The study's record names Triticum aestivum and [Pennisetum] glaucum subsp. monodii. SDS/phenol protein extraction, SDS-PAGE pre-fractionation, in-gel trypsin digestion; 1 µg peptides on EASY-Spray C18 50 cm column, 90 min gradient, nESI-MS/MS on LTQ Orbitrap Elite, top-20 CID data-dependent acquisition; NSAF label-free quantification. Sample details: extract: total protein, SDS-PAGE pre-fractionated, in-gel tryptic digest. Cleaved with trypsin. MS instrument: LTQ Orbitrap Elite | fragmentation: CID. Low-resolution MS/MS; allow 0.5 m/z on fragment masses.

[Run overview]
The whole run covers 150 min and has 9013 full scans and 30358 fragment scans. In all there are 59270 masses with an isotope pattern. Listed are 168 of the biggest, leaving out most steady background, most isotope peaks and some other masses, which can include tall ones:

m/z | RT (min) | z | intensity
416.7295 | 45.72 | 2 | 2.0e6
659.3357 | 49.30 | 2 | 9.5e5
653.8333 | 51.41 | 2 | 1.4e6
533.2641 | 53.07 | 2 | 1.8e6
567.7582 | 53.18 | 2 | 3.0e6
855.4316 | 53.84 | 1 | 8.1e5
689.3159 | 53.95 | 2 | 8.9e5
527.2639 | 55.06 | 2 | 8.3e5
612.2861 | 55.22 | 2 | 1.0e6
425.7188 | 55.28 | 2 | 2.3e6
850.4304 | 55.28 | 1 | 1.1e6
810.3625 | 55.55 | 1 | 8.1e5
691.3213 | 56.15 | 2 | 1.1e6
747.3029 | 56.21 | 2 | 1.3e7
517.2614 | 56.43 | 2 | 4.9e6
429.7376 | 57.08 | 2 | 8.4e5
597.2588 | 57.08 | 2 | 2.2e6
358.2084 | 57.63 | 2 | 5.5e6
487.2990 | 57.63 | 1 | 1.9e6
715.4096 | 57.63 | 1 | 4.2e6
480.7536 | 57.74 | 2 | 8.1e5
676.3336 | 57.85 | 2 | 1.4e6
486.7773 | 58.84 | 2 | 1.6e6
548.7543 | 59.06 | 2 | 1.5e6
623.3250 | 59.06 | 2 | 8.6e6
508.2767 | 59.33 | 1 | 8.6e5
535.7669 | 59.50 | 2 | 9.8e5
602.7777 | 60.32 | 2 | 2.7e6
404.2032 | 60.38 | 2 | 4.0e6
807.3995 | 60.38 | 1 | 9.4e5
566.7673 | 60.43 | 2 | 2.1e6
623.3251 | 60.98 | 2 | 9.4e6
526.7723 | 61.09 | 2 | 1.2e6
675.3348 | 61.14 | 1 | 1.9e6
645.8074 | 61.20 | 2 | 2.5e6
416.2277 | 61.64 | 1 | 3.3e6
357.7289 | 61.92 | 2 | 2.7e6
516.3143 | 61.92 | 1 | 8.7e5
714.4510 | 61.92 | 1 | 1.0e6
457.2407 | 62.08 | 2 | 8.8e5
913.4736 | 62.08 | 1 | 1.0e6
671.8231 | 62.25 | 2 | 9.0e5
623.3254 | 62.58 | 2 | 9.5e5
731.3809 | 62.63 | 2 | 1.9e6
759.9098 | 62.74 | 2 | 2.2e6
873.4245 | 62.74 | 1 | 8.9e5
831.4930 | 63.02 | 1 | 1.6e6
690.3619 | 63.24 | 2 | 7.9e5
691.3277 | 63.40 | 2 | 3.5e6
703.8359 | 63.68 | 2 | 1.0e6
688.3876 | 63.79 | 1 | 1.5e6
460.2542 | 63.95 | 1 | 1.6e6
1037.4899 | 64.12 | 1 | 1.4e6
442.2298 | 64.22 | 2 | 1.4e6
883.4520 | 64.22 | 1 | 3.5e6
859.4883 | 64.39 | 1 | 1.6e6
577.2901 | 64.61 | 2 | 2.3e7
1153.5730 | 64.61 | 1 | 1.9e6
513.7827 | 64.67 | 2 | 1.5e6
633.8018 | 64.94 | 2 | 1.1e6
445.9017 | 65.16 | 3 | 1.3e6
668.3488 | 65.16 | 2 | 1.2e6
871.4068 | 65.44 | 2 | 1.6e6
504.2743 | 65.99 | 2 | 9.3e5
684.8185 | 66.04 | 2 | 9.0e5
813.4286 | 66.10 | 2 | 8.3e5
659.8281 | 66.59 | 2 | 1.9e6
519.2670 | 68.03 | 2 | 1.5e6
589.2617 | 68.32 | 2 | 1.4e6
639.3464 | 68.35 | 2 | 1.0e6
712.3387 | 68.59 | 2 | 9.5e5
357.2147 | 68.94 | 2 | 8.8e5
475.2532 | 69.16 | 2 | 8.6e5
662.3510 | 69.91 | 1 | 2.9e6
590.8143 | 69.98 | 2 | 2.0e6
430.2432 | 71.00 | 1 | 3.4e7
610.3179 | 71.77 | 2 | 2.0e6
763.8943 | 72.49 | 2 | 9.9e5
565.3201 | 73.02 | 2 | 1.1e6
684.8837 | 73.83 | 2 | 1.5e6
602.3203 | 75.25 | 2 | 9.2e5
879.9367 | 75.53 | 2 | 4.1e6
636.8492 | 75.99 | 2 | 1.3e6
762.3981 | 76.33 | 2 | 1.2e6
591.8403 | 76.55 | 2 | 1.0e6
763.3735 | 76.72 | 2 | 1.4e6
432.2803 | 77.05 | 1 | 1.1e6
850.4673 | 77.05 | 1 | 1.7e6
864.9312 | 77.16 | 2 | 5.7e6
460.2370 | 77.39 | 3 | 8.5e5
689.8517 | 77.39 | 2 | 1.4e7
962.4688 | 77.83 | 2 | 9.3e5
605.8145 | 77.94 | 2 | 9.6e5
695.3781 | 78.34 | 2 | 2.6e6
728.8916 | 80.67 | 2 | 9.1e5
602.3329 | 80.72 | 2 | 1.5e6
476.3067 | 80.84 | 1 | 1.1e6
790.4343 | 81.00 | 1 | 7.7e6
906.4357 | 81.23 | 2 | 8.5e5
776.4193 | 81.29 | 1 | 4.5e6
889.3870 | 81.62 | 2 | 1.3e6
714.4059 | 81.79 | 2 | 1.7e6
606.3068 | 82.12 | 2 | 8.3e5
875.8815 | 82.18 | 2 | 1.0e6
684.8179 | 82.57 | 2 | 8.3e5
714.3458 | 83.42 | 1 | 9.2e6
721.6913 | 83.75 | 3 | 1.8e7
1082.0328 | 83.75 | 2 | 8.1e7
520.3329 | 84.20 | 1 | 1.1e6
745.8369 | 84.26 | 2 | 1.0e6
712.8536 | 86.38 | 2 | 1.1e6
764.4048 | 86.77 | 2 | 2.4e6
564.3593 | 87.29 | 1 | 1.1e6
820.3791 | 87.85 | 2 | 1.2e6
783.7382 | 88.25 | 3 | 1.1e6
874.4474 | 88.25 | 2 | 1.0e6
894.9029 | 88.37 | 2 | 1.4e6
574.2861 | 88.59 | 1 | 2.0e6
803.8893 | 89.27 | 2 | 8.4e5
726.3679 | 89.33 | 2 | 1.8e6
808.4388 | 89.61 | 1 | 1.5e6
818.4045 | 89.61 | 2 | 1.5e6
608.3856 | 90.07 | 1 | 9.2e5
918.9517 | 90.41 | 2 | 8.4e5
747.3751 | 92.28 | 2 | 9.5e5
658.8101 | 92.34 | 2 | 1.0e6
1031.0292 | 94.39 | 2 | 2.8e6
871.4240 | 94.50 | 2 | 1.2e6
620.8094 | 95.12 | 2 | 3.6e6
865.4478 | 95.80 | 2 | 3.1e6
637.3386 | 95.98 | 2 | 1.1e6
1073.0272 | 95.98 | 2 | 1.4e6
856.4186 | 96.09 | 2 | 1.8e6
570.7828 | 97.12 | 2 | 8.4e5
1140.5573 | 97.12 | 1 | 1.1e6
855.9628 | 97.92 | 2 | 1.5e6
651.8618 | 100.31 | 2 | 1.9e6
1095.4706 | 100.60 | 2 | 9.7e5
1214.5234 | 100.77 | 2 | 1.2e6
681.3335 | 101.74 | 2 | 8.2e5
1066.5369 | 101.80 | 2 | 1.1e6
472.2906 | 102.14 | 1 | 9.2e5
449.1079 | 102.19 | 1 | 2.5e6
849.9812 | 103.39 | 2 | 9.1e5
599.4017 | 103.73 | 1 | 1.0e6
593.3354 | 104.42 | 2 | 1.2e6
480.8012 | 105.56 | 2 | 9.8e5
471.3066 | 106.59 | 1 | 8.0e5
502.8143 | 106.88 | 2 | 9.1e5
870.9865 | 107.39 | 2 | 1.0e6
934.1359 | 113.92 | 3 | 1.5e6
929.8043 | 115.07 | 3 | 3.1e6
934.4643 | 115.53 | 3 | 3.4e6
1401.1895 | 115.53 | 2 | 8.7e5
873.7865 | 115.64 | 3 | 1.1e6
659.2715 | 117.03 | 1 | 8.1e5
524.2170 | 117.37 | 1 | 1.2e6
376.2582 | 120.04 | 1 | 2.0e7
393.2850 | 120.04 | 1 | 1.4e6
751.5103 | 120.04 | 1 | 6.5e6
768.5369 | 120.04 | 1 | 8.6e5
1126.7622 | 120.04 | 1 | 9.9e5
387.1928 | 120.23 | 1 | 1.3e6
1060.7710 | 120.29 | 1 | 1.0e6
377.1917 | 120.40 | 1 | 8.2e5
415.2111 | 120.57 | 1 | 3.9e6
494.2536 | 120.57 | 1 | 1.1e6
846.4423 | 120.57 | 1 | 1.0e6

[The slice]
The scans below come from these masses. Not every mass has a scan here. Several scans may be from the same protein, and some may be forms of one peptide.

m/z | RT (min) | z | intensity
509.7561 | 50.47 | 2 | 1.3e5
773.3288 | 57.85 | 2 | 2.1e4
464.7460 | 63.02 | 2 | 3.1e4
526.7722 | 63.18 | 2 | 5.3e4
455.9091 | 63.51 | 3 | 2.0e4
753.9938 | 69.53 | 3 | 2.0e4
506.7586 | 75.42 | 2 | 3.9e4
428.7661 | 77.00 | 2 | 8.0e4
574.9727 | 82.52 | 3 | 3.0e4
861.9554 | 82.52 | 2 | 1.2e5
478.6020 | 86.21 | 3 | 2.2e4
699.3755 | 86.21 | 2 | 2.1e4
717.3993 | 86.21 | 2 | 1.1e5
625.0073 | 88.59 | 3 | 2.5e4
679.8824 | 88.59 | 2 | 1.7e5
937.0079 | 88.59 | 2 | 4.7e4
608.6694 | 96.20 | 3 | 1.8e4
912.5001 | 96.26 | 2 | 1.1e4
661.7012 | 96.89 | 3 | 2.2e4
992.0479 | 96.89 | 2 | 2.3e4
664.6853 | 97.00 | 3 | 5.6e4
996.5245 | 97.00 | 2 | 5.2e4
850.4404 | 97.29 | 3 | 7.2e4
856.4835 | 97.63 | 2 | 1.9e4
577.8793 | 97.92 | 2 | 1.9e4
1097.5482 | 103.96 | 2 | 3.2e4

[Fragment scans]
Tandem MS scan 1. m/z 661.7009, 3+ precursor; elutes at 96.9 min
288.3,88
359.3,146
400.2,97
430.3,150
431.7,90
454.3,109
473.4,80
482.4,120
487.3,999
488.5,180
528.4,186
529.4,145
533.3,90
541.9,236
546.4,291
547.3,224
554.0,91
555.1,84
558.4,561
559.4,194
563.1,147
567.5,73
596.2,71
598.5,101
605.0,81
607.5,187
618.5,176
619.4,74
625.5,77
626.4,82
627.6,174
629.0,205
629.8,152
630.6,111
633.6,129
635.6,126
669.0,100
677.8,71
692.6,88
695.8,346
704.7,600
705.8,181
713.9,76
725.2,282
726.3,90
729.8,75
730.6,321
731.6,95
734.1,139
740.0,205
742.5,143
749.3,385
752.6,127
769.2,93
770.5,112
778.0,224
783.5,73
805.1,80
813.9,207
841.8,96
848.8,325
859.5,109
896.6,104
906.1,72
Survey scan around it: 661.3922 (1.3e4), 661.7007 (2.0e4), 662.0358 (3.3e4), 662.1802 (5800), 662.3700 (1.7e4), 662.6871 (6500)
Match: EVDGVK(carb)VLQLETAAGAAIR (confidence 85%)
Explained peaks:
288.3 → y2
359.3 → y3
430.3 → y4 or y9²⁺
487.3 → y5
488.5 → y5+i
558.4 → y6
559.4 → y6+i
563.1 → b10²⁺
607.5 → y12²⁺
627.6 → b11²⁺
677.8 → b12²⁺
704.7 → b13-H2O²⁺
730.6 → y8
731.6 → y8+i
742.5 → y14²⁺ or a7
749.3 → b14²⁺
770.5 → b7
848.8 → b17²⁺
859.5 → y9

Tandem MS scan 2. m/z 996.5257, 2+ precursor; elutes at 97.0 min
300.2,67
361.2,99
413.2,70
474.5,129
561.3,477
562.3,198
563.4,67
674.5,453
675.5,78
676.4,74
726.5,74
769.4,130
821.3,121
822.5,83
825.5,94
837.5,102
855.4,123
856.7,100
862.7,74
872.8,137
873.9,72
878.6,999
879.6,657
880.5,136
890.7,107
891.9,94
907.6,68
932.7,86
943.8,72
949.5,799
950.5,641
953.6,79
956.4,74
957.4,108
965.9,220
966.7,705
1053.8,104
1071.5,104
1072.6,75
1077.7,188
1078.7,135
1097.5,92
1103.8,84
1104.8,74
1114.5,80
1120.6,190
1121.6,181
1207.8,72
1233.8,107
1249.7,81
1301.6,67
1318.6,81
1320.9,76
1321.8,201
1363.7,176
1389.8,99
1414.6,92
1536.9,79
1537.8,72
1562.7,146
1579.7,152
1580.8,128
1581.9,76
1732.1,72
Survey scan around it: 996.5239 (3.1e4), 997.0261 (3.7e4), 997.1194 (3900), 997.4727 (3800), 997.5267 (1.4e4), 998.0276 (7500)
Match: LGEISENEK(carb)AGFISLVSR (confidence 90%)
Explained peaks:
300.2 → b3
361.2 → y3
413.2 → b4
474.5 → y4
561.3 → y5
562.3 → y5+i
674.5 → y6
675.5 → y6+i
726.5 → b7-NH3
821.3 → y7
855.4 → b8-NH3
878.6 → y8
879.6 → y8+i
949.5 → y9
1097.5 → b10-NH3
1114.5 → b10
1120.6 → y10
1249.7 → y11
1301.6 → b12-NH3
1318.6 → b12
1363.7 → y12
1414.6 → b13-NH3
1562.7 → y14-NH3
1579.7 → y14
1580.8 → y14+i

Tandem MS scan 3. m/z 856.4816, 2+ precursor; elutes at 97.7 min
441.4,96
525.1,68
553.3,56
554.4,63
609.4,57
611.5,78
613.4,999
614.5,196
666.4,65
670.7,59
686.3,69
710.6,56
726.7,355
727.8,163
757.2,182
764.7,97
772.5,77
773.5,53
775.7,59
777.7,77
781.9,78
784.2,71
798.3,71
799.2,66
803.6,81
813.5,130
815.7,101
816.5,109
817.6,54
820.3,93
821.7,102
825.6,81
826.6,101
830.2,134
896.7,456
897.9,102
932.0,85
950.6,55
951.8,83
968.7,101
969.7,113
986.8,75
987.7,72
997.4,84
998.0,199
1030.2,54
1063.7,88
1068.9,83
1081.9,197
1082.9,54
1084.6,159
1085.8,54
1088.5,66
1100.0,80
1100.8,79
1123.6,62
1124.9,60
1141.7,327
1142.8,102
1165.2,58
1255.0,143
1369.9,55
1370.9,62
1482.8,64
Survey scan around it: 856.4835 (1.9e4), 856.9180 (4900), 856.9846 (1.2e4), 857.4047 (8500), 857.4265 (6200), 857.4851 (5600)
Match: QTLDLGSTGLLPLEVR (confidence 99%)
Explained peaks:
441.4 → b4-NH3
553.3 → b5-H2O
554.4 → b5-NH3
611.5 → b6-NH3
613.4 → y5
614.5 → y5+i
726.7 → y6
727.8 → y6+i
816.5 → b8
817.6 → b8+i
821.7 → y7-H2O
896.7 → y8
968.7 → b10-H2O
986.8 → b10
1084.6 → y10
1141.7 → y11
1142.8 → y11+i
1255.0 → y12
1369.9 → y13

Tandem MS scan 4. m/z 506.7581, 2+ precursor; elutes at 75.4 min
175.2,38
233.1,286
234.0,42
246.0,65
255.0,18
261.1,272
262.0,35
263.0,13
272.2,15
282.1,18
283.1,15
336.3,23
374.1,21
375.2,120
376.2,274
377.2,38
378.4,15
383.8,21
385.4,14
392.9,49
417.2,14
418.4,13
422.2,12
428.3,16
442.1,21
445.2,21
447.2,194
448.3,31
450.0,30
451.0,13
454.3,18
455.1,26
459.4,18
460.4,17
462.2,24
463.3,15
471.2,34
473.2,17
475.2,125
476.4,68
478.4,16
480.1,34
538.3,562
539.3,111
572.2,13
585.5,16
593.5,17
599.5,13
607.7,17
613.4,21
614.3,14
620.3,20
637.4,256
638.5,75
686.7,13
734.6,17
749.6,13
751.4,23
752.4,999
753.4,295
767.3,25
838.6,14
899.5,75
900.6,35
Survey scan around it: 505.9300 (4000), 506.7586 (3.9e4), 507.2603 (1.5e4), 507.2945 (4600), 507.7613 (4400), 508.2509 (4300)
Match: LFDVYEAR (confidence 99%)
Explained peaks:
175.2 → y1
233.1 → a2
246.0 → y2
261.1 → b2
375.2 → y3
376.2 → b3
377.2 → b3+i
447.2 → a4
475.2 → b4
538.3 → y4
539.3 → y4+i
637.4 → y5
752.4 → y6
753.4 → y6+i
767.3 → b6
899.5 → y7
900.6 → y7+i

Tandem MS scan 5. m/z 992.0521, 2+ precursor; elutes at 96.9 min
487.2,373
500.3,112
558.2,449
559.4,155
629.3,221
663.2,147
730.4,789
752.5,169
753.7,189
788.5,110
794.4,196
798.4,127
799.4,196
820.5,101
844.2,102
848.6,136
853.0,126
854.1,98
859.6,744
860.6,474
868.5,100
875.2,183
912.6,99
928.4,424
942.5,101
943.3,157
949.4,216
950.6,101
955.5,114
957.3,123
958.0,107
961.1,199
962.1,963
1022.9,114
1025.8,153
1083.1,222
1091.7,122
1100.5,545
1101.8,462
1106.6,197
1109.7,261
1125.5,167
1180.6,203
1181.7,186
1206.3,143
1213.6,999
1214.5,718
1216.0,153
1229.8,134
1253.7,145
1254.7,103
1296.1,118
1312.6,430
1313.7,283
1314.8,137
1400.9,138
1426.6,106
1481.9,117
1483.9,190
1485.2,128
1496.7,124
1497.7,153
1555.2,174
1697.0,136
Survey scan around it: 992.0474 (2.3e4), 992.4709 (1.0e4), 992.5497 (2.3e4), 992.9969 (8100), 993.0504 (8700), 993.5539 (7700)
Same neutral mass as scan 1, at another charge and at about the same time. The peaks in common include scan 1's b17²⁺, y5, y6, y8 and y9.
Match: EVDGVK(carb)VLQLETAAGAAIR (confidence 85%)
Explained peaks:
487.2 → y5
500.3 → b5
558.2 → y6
629.3 → y7
730.4 → y8
752.5 → b7-H2O
820.5 → y16²⁺
848.6 → b17²⁺
859.6 → y9
860.6 → y9+i
955.5 → y10-NH3
1100.5 → y11
1106.6 → b10-H2O
1213.6 → y12
1214.5 → y12+i
1253.7 → b11
1254.7 → b11+i
1312.6 → y13
1313.7 → y13+i
1483.9 → y14
1496.7 → b14

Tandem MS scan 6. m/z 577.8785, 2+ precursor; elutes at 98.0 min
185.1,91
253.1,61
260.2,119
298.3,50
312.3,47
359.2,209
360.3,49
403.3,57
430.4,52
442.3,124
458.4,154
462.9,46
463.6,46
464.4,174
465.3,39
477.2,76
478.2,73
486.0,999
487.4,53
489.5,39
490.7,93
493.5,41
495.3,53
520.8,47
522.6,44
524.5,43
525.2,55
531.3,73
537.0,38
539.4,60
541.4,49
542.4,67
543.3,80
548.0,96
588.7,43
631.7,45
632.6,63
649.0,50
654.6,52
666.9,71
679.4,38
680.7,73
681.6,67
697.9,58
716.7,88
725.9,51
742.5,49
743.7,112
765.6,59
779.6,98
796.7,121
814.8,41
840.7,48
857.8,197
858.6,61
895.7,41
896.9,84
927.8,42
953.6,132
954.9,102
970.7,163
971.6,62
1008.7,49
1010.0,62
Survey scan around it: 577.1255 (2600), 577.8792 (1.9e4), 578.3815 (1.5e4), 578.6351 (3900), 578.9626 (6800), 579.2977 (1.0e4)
Match: ALLDK(carb)LVVLK (confidence 70%)
Explained peaks:
185.1 → b2
260.2 → y2
298.3 → b3
359.2 → y3
360.3 → y3+i
458.4 → y4
486.0 → y8²⁺
742.5 → y6
779.6 → b7-NH3
796.7 → b7
857.8 → y7
895.7 → b8
953.6 → y8-NH3
970.7 → y8
971.6 → y8+i
1008.7 → b9

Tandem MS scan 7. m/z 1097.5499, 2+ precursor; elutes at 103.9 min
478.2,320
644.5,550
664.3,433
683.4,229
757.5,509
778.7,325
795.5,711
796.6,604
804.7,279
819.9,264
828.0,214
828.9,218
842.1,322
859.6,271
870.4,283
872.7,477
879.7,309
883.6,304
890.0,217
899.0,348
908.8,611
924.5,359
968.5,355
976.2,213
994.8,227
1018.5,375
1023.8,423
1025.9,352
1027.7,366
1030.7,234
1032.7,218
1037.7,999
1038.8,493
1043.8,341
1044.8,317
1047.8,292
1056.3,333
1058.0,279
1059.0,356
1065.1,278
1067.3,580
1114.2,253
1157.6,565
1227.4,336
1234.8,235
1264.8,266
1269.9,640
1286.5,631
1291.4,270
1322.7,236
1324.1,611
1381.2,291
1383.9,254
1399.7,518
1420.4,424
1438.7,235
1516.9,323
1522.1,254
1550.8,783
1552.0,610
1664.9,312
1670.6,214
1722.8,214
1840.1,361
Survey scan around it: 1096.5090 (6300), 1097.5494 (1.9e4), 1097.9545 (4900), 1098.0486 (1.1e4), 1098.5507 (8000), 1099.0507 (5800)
Match: LEIPDGAVLENK(carb)DINGPEDL (confidence 40%)
Explained peaks:
644.5 → y6
757.5 → y7
795.5 → b8
872.7 → y8
908.8 → b9
1037.7 → b10
1038.8 → b10+i
1043.8 → y9
1157.6 → y10
1286.5 → y11
1322.7 → b12
1399.7 → y12
1550.8 → b14
1664.9 → b15

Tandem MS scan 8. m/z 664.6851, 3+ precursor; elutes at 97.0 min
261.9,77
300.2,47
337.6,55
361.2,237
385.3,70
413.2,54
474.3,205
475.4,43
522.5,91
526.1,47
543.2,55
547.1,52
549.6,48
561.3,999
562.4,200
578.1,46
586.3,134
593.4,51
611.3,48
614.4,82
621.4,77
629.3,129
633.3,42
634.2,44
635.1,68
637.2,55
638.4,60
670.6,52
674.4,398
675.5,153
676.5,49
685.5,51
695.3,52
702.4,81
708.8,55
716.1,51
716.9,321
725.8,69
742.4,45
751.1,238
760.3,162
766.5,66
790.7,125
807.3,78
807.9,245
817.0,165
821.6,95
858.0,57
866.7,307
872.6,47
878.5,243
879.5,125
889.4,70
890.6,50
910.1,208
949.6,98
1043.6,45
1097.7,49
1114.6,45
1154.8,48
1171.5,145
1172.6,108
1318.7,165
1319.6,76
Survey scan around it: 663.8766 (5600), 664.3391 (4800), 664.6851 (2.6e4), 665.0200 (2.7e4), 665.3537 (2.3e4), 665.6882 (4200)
Match: no peptide assigned

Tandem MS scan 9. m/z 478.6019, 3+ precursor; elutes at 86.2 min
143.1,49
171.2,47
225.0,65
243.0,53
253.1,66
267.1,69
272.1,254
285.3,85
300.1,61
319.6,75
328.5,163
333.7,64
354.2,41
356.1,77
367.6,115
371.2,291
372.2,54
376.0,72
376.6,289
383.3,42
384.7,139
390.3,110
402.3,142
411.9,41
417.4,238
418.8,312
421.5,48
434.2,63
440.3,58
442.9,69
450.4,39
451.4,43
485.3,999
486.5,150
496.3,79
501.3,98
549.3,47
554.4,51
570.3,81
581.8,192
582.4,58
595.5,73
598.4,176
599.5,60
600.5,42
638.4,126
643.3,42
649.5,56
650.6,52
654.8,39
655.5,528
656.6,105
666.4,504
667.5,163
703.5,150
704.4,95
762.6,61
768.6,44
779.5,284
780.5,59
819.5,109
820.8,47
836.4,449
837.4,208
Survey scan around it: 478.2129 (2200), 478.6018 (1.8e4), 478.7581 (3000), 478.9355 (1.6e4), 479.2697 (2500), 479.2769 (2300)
Match: FFEK(carb)AIGINVPR (confidence 90%)
Explained peaks:
272.1 → y2
328.5 → y6²⁺
333.7 → b5²⁺
371.2 → y3
372.2 → y3+i
384.7 → y7²⁺
390.3 → b6²⁺
418.8 → b7²⁺
485.3 → y4
486.5 → y4+i
570.3 → y10²⁺
581.8 → b10²⁺
598.4 → y5
599.5 → y5+i
638.4 → a5 or y6-NH3
655.5 → y6
656.6 → y6+i
666.4 → b5
667.5 → b5+i
768.6 → y7
779.5 → b6
780.5 → b6+i
836.4 → b7
837.4 → b7+i

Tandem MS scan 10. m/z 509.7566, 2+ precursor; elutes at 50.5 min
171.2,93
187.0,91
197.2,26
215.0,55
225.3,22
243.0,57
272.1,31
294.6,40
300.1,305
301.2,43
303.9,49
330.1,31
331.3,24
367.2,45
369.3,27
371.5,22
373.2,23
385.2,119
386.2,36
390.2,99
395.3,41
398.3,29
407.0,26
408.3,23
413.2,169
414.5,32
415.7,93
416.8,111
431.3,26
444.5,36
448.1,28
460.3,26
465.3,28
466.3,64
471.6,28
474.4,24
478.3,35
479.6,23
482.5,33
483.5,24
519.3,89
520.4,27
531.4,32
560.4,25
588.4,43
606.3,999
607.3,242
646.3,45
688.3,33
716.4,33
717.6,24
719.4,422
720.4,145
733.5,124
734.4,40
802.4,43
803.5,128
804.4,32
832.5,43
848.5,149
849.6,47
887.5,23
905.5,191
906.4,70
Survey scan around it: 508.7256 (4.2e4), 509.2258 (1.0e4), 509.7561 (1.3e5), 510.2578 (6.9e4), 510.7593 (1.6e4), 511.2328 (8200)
Compared with scan 2, this peptide measures about 973.54 Da lighter. The peaks in common include scan 2's b3 and b4. Shifted by that mass: scan 2's y12 to 390.2 (y3 here), y14 to 606.3 (y5 here).
Match: LGEISENEK (confidence 99%)
Explained peaks:
171.2 → b2
272.1 → a3
300.1 → b3
390.2 → y3
395.3 → b4-H2O
413.2 → b4
415.7 → y7-H2O²⁺
519.3 → y4
520.4 → y4+i
606.3 → y5
607.3 → y5+i
719.4 → y6
720.4 → y6+i
848.5 → y7
849.6 → y7+i
887.5 → y8-H2O
905.5 → y8
906.4 → y8+i

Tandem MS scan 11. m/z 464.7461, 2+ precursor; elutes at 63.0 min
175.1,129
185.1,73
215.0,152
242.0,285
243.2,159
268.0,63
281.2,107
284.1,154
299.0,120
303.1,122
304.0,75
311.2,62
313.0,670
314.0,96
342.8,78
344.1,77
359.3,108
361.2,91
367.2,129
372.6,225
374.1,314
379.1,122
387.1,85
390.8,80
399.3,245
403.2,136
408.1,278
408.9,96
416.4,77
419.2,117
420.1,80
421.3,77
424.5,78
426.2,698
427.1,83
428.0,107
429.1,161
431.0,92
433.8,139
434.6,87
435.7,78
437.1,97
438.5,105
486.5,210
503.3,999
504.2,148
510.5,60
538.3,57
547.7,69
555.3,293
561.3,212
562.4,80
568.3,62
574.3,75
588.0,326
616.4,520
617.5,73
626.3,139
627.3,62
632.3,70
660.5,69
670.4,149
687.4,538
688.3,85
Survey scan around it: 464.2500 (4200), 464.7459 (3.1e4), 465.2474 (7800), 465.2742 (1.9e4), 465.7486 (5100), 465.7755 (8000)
Match: (ac)-AQAIEAQR (confidence 50%) / (ac)-AQALEAQR (confidence 50%)
The sequence fits with Ile and with Leu.
Explained peaks (best match):
175.1 → y1
242.0 → b2
303.1 → y2
313.0 → b3
374.1 → y3
426.2 → b4
427.1 → b4+i
503.3 → y4
504.2 → y4+i
538.3 → b5-NH3
555.3 → b5
616.4 → y5
617.5 → y5+i
626.3 → b6
627.3 → b6+i
670.4 → y6-NH3
687.4 → y6
688.3 → y6+i

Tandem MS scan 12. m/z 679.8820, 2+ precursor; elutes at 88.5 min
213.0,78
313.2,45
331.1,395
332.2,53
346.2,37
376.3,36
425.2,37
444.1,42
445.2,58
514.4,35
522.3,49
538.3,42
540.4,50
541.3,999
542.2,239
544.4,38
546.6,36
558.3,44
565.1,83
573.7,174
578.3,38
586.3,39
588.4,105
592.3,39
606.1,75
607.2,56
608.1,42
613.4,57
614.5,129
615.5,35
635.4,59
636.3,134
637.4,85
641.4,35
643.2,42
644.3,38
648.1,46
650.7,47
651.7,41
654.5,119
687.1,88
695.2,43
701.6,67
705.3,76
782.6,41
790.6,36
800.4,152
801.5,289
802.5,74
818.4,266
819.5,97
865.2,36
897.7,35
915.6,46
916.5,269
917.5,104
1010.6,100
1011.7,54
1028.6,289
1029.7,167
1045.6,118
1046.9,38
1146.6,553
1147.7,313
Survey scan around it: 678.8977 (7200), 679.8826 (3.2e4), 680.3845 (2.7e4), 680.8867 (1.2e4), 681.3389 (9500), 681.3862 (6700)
Match: IVTEDFLPLPSK (confidence 99%)
Explained peaks:
213.0 → b2
313.2 → y3-H2O
331.1 → y3
425.2 → b4-H2O
444.1 → y4
541.3 → y5
542.2 → y5+i
558.3 → b5
573.7 → y10²⁺
614.5 → y11-H2O²⁺
654.5 → y6
705.3 → b6
800.4 → b7-H2O
801.5 → y7
802.5 → y7+i
818.4 → b7
819.5 → b7+i
915.6 → b8
916.5 → y8
917.5 → y8+i
1010.6 → b9-H2O
1011.7 → b9-H2O+i
1028.6 → b9
1029.7 → b9+i
1045.6 → y9
1146.6 → y10
1147.7 → y10+i

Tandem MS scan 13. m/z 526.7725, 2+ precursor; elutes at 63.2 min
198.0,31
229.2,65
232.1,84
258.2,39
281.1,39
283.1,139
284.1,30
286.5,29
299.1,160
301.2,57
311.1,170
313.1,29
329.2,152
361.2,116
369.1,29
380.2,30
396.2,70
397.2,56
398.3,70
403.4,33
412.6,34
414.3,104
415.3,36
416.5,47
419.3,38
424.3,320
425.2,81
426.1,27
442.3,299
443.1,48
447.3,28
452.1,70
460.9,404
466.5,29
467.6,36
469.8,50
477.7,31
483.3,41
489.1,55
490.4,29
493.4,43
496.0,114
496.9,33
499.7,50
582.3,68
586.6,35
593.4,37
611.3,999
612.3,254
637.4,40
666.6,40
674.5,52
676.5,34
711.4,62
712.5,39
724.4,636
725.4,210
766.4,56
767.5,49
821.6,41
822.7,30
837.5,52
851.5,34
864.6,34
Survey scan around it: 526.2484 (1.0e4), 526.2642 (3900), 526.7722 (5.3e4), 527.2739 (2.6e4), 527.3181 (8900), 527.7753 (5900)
Match: GGTLISYEGR (confidence 99%)
Explained peaks:
198.0 → b3-H2O
232.1 → y2
301.2 → a4
311.1 → b4-H2O
329.2 → b4
361.2 → y3
414.3 → a5
424.3 → b5-H2O
425.2 → b5-H2O+i
442.3 → b5
443.1 → b5+i
460.9 → y8-H2O²⁺
593.4 → y5-H2O
611.3 → y5
612.3 → y5+i
724.4 → y6
725.4 → y6+i
837.5 → y7

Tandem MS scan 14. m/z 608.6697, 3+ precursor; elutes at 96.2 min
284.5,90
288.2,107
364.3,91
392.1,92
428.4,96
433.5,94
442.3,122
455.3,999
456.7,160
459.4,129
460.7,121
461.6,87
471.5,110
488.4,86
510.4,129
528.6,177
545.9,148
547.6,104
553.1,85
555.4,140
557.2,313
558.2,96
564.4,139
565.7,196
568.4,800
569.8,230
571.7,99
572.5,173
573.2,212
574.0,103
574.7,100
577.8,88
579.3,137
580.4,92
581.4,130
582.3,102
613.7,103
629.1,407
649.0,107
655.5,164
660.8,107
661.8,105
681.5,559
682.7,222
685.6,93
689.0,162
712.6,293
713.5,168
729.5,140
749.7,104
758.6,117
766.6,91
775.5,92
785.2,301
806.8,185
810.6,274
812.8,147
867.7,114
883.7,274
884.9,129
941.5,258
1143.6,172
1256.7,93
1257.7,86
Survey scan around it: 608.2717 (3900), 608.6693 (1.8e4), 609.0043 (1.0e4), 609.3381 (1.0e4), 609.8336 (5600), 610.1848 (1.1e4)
Match: LVDAEALK(carb)MEIIPNPK (confidence 90%)
Explained peaks:
442.3 → b8²⁺
455.3 → y4
471.5 → y8²⁺
510.4 → b5-H2O
557.2 → y9²⁺
568.4 → y5
572.5 → b10²⁺
581.4 → b6-H2O
613.7 → y10²⁺
629.1 → b11²⁺
649.0 → y11²⁺
681.5 → y6
682.7 → y6+i
685.6 → b12²⁺
712.6 → b7
806.8 → y14²⁺
810.6 → y7
883.7 → b8
941.5 → y8
1143.6 → b10
1256.7 → b11
1257.7 → b11+i

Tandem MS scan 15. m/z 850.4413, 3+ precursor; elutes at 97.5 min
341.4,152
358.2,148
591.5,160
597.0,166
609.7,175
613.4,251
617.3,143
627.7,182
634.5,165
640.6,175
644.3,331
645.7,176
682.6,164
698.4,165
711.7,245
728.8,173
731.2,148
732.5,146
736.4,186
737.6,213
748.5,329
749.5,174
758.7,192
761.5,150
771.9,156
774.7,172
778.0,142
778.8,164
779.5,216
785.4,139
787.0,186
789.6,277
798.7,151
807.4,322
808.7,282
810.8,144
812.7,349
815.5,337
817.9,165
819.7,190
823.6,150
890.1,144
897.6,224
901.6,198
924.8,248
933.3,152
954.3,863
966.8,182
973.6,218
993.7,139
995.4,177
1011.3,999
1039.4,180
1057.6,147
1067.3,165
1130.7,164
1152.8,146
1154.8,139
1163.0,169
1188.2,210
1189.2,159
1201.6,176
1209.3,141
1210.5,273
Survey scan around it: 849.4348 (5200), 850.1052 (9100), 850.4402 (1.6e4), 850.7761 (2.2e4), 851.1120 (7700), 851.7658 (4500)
Match: no peptide assigned

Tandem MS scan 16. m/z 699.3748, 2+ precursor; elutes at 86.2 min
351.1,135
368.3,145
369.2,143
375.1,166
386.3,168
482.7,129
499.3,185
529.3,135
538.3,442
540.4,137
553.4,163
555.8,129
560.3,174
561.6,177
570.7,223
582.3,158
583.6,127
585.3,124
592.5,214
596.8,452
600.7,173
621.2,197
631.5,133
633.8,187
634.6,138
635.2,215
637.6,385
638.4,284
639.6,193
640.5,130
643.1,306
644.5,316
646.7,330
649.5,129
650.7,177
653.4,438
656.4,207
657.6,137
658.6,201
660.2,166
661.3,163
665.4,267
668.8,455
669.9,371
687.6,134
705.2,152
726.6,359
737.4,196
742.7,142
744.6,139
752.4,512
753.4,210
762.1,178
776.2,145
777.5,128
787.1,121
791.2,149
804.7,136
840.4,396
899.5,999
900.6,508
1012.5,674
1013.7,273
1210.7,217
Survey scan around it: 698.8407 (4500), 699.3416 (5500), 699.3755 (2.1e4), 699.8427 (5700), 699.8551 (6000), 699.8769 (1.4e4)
Relative to scan 4, this peptide measures about 385.23 Da heavier. The peaks in common include scan 4's y3, y4, y6 and y7.
Match: LTK(carb)LFDVYEAR (confidence 65%) / (carb)-LTKLFDVYEAR (confidence 20%)
Localization is not certain.
Explained peaks (best match):
368.3 → b3-H2O
375.1 → y3
386.3 → b3
499.3 → b4
538.3 → y4
592.5 → y9²⁺
643.1 → y10²⁺
752.4 → y6
753.4 → y6+i
899.5 → y7
900.6 → y7+i
1012.5 → y8
1013.7 → y8+i

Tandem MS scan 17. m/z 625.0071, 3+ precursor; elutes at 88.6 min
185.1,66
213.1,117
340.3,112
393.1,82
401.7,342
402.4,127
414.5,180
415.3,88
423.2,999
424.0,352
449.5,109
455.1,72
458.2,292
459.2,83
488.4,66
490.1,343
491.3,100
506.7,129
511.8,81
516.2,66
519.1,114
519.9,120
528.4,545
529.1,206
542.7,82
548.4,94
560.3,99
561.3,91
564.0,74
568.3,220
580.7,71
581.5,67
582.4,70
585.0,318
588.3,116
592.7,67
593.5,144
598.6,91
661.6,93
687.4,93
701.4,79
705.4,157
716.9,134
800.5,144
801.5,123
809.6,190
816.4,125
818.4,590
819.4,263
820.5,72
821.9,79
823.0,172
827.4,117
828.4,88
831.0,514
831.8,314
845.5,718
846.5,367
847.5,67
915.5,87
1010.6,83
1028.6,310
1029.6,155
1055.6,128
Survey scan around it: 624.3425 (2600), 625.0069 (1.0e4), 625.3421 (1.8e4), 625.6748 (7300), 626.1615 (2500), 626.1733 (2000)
Match: IVTEDFLPLPSK(carb)GQTGK (confidence 40%)
Explained peaks:
185.1 → a2
423.2 → y8²⁺
449.5 → b8-H2O²⁺
458.2 → b8²⁺
490.1 → y5
528.4 → y10²⁺
585.0 → y11²⁺
687.4 → b6-H2O
705.4 → b6
800.5 → b7-H2O
818.4 → b7
819.4 → b7+i
821.9 → y15-H2O²⁺
827.4 → y8-H2O or b15-NH3²⁺
831.0 → y15²⁺
845.5 → y8
846.5 → y8+i
915.5 → b8
1028.6 → b9
1029.6 → b9+i
1055.6 → y10

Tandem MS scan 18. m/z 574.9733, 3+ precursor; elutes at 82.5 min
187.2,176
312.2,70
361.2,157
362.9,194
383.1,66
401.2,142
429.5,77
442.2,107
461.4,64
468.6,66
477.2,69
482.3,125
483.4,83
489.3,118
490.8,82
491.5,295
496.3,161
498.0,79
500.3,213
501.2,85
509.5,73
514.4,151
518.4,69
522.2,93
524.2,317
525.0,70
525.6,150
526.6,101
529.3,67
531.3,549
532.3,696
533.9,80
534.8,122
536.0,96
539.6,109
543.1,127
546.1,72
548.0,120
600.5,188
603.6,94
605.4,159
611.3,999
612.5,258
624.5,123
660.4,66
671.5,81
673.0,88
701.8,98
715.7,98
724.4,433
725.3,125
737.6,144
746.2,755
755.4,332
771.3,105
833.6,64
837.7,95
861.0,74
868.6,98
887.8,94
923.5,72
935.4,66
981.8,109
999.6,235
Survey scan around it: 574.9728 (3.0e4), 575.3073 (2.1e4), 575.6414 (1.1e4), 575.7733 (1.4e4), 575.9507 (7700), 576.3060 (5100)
Against scan 13, the neutral mass is about 670.37 Da heavier. Shared peaks include that scan's y3, y5 and y6. Shifted by that mass: that scan's b4 to 999.6 (b10 here).
Match: TLADVK(carb)GGTLISYEGR (confidence 90%)
Explained peaks:
187.2 → a2
361.2 → y3
362.9 → y6²⁺
383.1 → b4-H2O
401.2 → b4
482.3 → b5-H2O
491.5 → b10-H2O²⁺
500.3 → b5 or b10²⁺
524.2 → y4
548.0 → b11-H2O²⁺
600.5 → b12²⁺
611.3 → y5
671.5 → b6
673.0 → b13-H2O²⁺
724.4 → y6
725.3 → y6+i
737.6 → b14-H2O²⁺
746.2 → b14²⁺
755.4 → y14²⁺
999.6 → b10

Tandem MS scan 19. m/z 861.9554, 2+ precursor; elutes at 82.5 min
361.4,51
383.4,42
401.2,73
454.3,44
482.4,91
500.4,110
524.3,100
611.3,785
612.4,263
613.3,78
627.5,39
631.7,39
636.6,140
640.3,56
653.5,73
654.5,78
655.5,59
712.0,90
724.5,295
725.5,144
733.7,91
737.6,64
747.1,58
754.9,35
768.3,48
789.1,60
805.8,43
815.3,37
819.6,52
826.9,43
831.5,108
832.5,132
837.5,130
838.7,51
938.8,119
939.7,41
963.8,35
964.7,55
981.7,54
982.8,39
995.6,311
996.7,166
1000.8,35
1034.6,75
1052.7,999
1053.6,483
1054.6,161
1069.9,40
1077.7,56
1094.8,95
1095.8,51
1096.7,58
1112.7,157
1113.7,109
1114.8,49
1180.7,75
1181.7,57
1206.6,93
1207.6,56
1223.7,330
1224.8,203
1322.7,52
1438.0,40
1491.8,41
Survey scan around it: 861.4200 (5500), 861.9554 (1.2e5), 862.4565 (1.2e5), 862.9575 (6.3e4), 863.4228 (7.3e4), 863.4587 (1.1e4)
Same neutral mass as scan 18, in a different charge state and at about the same time. The peaks in common include scan 18's b4, y3, y4, y5, y6 and y14²⁺.
Match: TLADVK(carb)GGTLISYEGR (confidence 90%)
Explained peaks:
361.4 → y3
383.4 → b4-H2O
401.2 → b4
482.4 → b5-H2O
500.4 → b5
524.3 → y4
611.3 → y5
612.4 → y5+i
653.5 → b6-H2O
654.5 → b6-NH3
724.5 → y6
725.5 → y6+i
754.9 → y14²⁺
819.6 → y7-H2O
837.5 → y7
838.7 → y7+i
981.7 → b10-H2O
982.8 → b10-H2O+i
995.6 → y9
996.7 → y9+i
1034.6 → y10-H2O
1052.7 → y10
1053.6 → y10+i
1094.8 → b11-H2O
1112.7 → b11
1113.7 → b11+i
1223.7 → y11
1224.8 → y11+i
1322.7 → y12

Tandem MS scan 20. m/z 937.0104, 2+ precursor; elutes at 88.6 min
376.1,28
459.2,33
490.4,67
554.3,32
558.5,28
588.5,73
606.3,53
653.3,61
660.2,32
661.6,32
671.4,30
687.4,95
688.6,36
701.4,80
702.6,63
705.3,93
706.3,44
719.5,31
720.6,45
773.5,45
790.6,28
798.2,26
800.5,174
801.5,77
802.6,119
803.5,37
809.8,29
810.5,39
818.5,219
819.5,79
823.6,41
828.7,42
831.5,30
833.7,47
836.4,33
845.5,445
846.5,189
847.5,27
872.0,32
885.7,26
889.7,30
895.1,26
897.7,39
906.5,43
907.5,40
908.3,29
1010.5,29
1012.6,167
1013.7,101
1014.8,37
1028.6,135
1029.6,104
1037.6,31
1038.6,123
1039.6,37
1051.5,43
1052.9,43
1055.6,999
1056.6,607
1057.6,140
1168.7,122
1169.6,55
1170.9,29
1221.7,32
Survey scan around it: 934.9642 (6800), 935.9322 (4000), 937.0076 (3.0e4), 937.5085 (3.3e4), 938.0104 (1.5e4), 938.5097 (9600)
Match: IVTEDFLPLPSK(carb)GQTGK (confidence 40%)
Explained peaks:
490.4 → y5
558.5 → b5
661.6 → y6
687.4 → b6-H2O
705.3 → b6
706.3 → b6+i
790.6 → a7
800.5 → b7-H2O
801.5 → b7-H2O+i
818.5 → b7
819.5 → b7+i
845.5 → y8
846.5 → y8+i
1010.5 → b9-H2O
1028.6 → b9
1029.6 → b9+i
1037.6 → y10-H2O
1038.6 → y10-NH3
1039.6 → y10-NH3+i
1055.6 → y10
1056.6 → y10+i
1168.7 → y11
1169.6 → y11+i

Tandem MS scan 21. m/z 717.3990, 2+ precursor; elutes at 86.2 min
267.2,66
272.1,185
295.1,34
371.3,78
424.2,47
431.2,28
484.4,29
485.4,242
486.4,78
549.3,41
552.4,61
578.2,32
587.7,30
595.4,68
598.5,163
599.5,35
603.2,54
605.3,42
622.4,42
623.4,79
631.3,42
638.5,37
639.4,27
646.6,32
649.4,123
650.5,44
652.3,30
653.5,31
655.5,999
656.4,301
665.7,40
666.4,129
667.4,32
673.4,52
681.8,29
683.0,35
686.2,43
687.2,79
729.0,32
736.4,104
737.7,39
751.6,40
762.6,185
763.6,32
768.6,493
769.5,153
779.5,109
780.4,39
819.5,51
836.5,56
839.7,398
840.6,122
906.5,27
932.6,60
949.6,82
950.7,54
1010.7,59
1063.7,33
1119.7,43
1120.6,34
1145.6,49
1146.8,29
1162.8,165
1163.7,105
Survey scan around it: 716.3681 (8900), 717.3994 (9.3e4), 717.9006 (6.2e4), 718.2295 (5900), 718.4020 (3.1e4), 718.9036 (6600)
The same neutral mass as scan 9, at another charge and at about the same time. Shared peaks include that scan's b6, b7, y2, y3, y4, y5, y6 and y7.
Match: FFEK(carb)AIGINVPR (confidence 90%)
Explained peaks:
267.2 → a2
272.1 → y2
371.3 → y3
424.2 → b3
485.4 → y4
486.4 → y4+i
595.4 → b4
598.5 → y5
599.5 → y5+i
649.4 → b5-NH3
650.5 → b5-NH3+i
655.5 → y6
656.4 → y6+i
666.4 → b5
667.4 → b5+i
762.6 → b6-NH3
763.6 → b6-NH3+i
768.6 → y7
769.5 → y7+i
779.5 → b6
780.4 → b6+i
819.5 → b7-NH3
836.5 → b7
839.7 → y8
840.6 → y8+i
932.6 → b8-NH3
949.6 → b8
950.7 → b8+i
1010.7 → y9
1063.7 → b9
1145.6 → b10-NH3
1146.8 → b10-NH3+i
1162.8 → b10
1163.7 → b10+i

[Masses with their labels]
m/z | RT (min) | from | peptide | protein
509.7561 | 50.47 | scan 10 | LGEISENEK | UTP--glucose-1-phosphate uridylyltransferase (A0A9R1H801)
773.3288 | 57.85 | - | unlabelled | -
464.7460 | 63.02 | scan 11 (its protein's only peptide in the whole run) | (ac)-AQAIEAQR (I or L uncertain) | Fe2OG dioxygenase domain-containing protein (A0A3B6JGL9) (rests on one peptide)
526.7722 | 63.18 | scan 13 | GGTLISYEGR | UTP--glucose-1-phosphate uridylyltransferase (A0A9R1H801)
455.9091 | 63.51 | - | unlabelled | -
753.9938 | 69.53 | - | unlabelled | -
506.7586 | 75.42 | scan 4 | LFDVYEAR | glutathione transferase (A0A9R1IUS4)
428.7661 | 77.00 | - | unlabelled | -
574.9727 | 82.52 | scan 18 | TLADVK(carb)GGTLISYEGR | UTP--glucose-1-phosphate uridylyltransferase (A0A9R1H801)
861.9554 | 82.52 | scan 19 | TLADVK(carb)GGTLISYEGR | UTP--glucose-1-phosphate uridylyltransferase (A0A9R1H801)
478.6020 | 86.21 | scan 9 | FFEK(carb)AIGINVPR | UTP--glucose-1-phosphate uridylyltransferase (A0A9R1H801)
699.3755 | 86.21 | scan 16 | LTK(carb)LFDVYEAR (site uncertain) | glutathione transferase (A0A9R1IUS4)
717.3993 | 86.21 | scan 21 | FFEK(carb)AIGINVPR | UTP--glucose-1-phosphate uridylyltransferase (A0A9R1H801)
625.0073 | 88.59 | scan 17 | IVTEDFLPLPSK(carb)GQTGK (only a guess) | UTP--glucose-1-phosphate uridylyltransferase (A0A9R1H801), if the peptide is right
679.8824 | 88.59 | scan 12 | IVTEDFLPLPSK | UTP--glucose-1-phosphate uridylyltransferase (A0A9R1H801)
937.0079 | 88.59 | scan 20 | IVTEDFLPLPSK(carb)GQTGK (only a guess) | UTP--glucose-1-phosphate uridylyltransferase (A0A9R1H801), if the peptide is right
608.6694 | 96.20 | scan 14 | LVDAEALK(carb)MEIIPNPK | UTP--glucose-1-phosphate uridylyltransferase (A0A9R1H801)
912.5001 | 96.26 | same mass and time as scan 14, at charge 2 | LVDAEALK(carb)MEIIPNPK | UTP--glucose-1-phosphate uridylyltransferase (A0A9R1H801)
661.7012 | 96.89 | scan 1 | EVDGVK(carb)VLQLETAAGAAIR | UTP--glucose-1-phosphate uridylyltransferase (A0A9R1H801)
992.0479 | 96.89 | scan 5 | EVDGVK(carb)VLQLETAAGAAIR | UTP--glucose-1-phosphate uridylyltransferase (A0A9R1H801)
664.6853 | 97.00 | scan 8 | unlabelled | -
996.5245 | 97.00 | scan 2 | LGEISENEK(carb)AGFISLVSR | UTP--glucose-1-phosphate uridylyltransferase (A0A9R1H801)
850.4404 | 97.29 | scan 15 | unlabelled | -
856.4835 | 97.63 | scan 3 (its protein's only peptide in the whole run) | QTLDLGSTGLLPLEVR | Methanethiol oxidase (A0A9R1FPZ8) (rests on one peptide)
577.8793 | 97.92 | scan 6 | ALLDK(carb)LVVLK (uncertain) | UTP--glucose-1-phosphate uridylyltransferase (A0A9R1H801), if the peptide is right
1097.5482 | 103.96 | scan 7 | LEIPDGAVLENK(carb)DINGPEDL (only a guess) | UTP--glucose-1-phosphate uridylyltransferase (A0A9R1H801), if the peptide is right

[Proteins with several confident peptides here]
- Scans 1, 2, 5, 9, 10, 12, 13, 14, 18, 19 and 21: 8 peptides of UTP--glucose-1-phosphate uridylyltransferase (CFC21_046993, A0A9R1H801, Triticum aestivum). These scans cover residues 22-39, 172-183, 255-270 and 311-357 of its 473 residues. Scans 6, 7, 17 and 20 may belong here too.
- Scans 4 and 16: 2 peptides of glutathione transferase (CFC21_010625, A0A9R1IUS4, Triticum aestivum). These scans cover residues 166-176 of its 249 residues.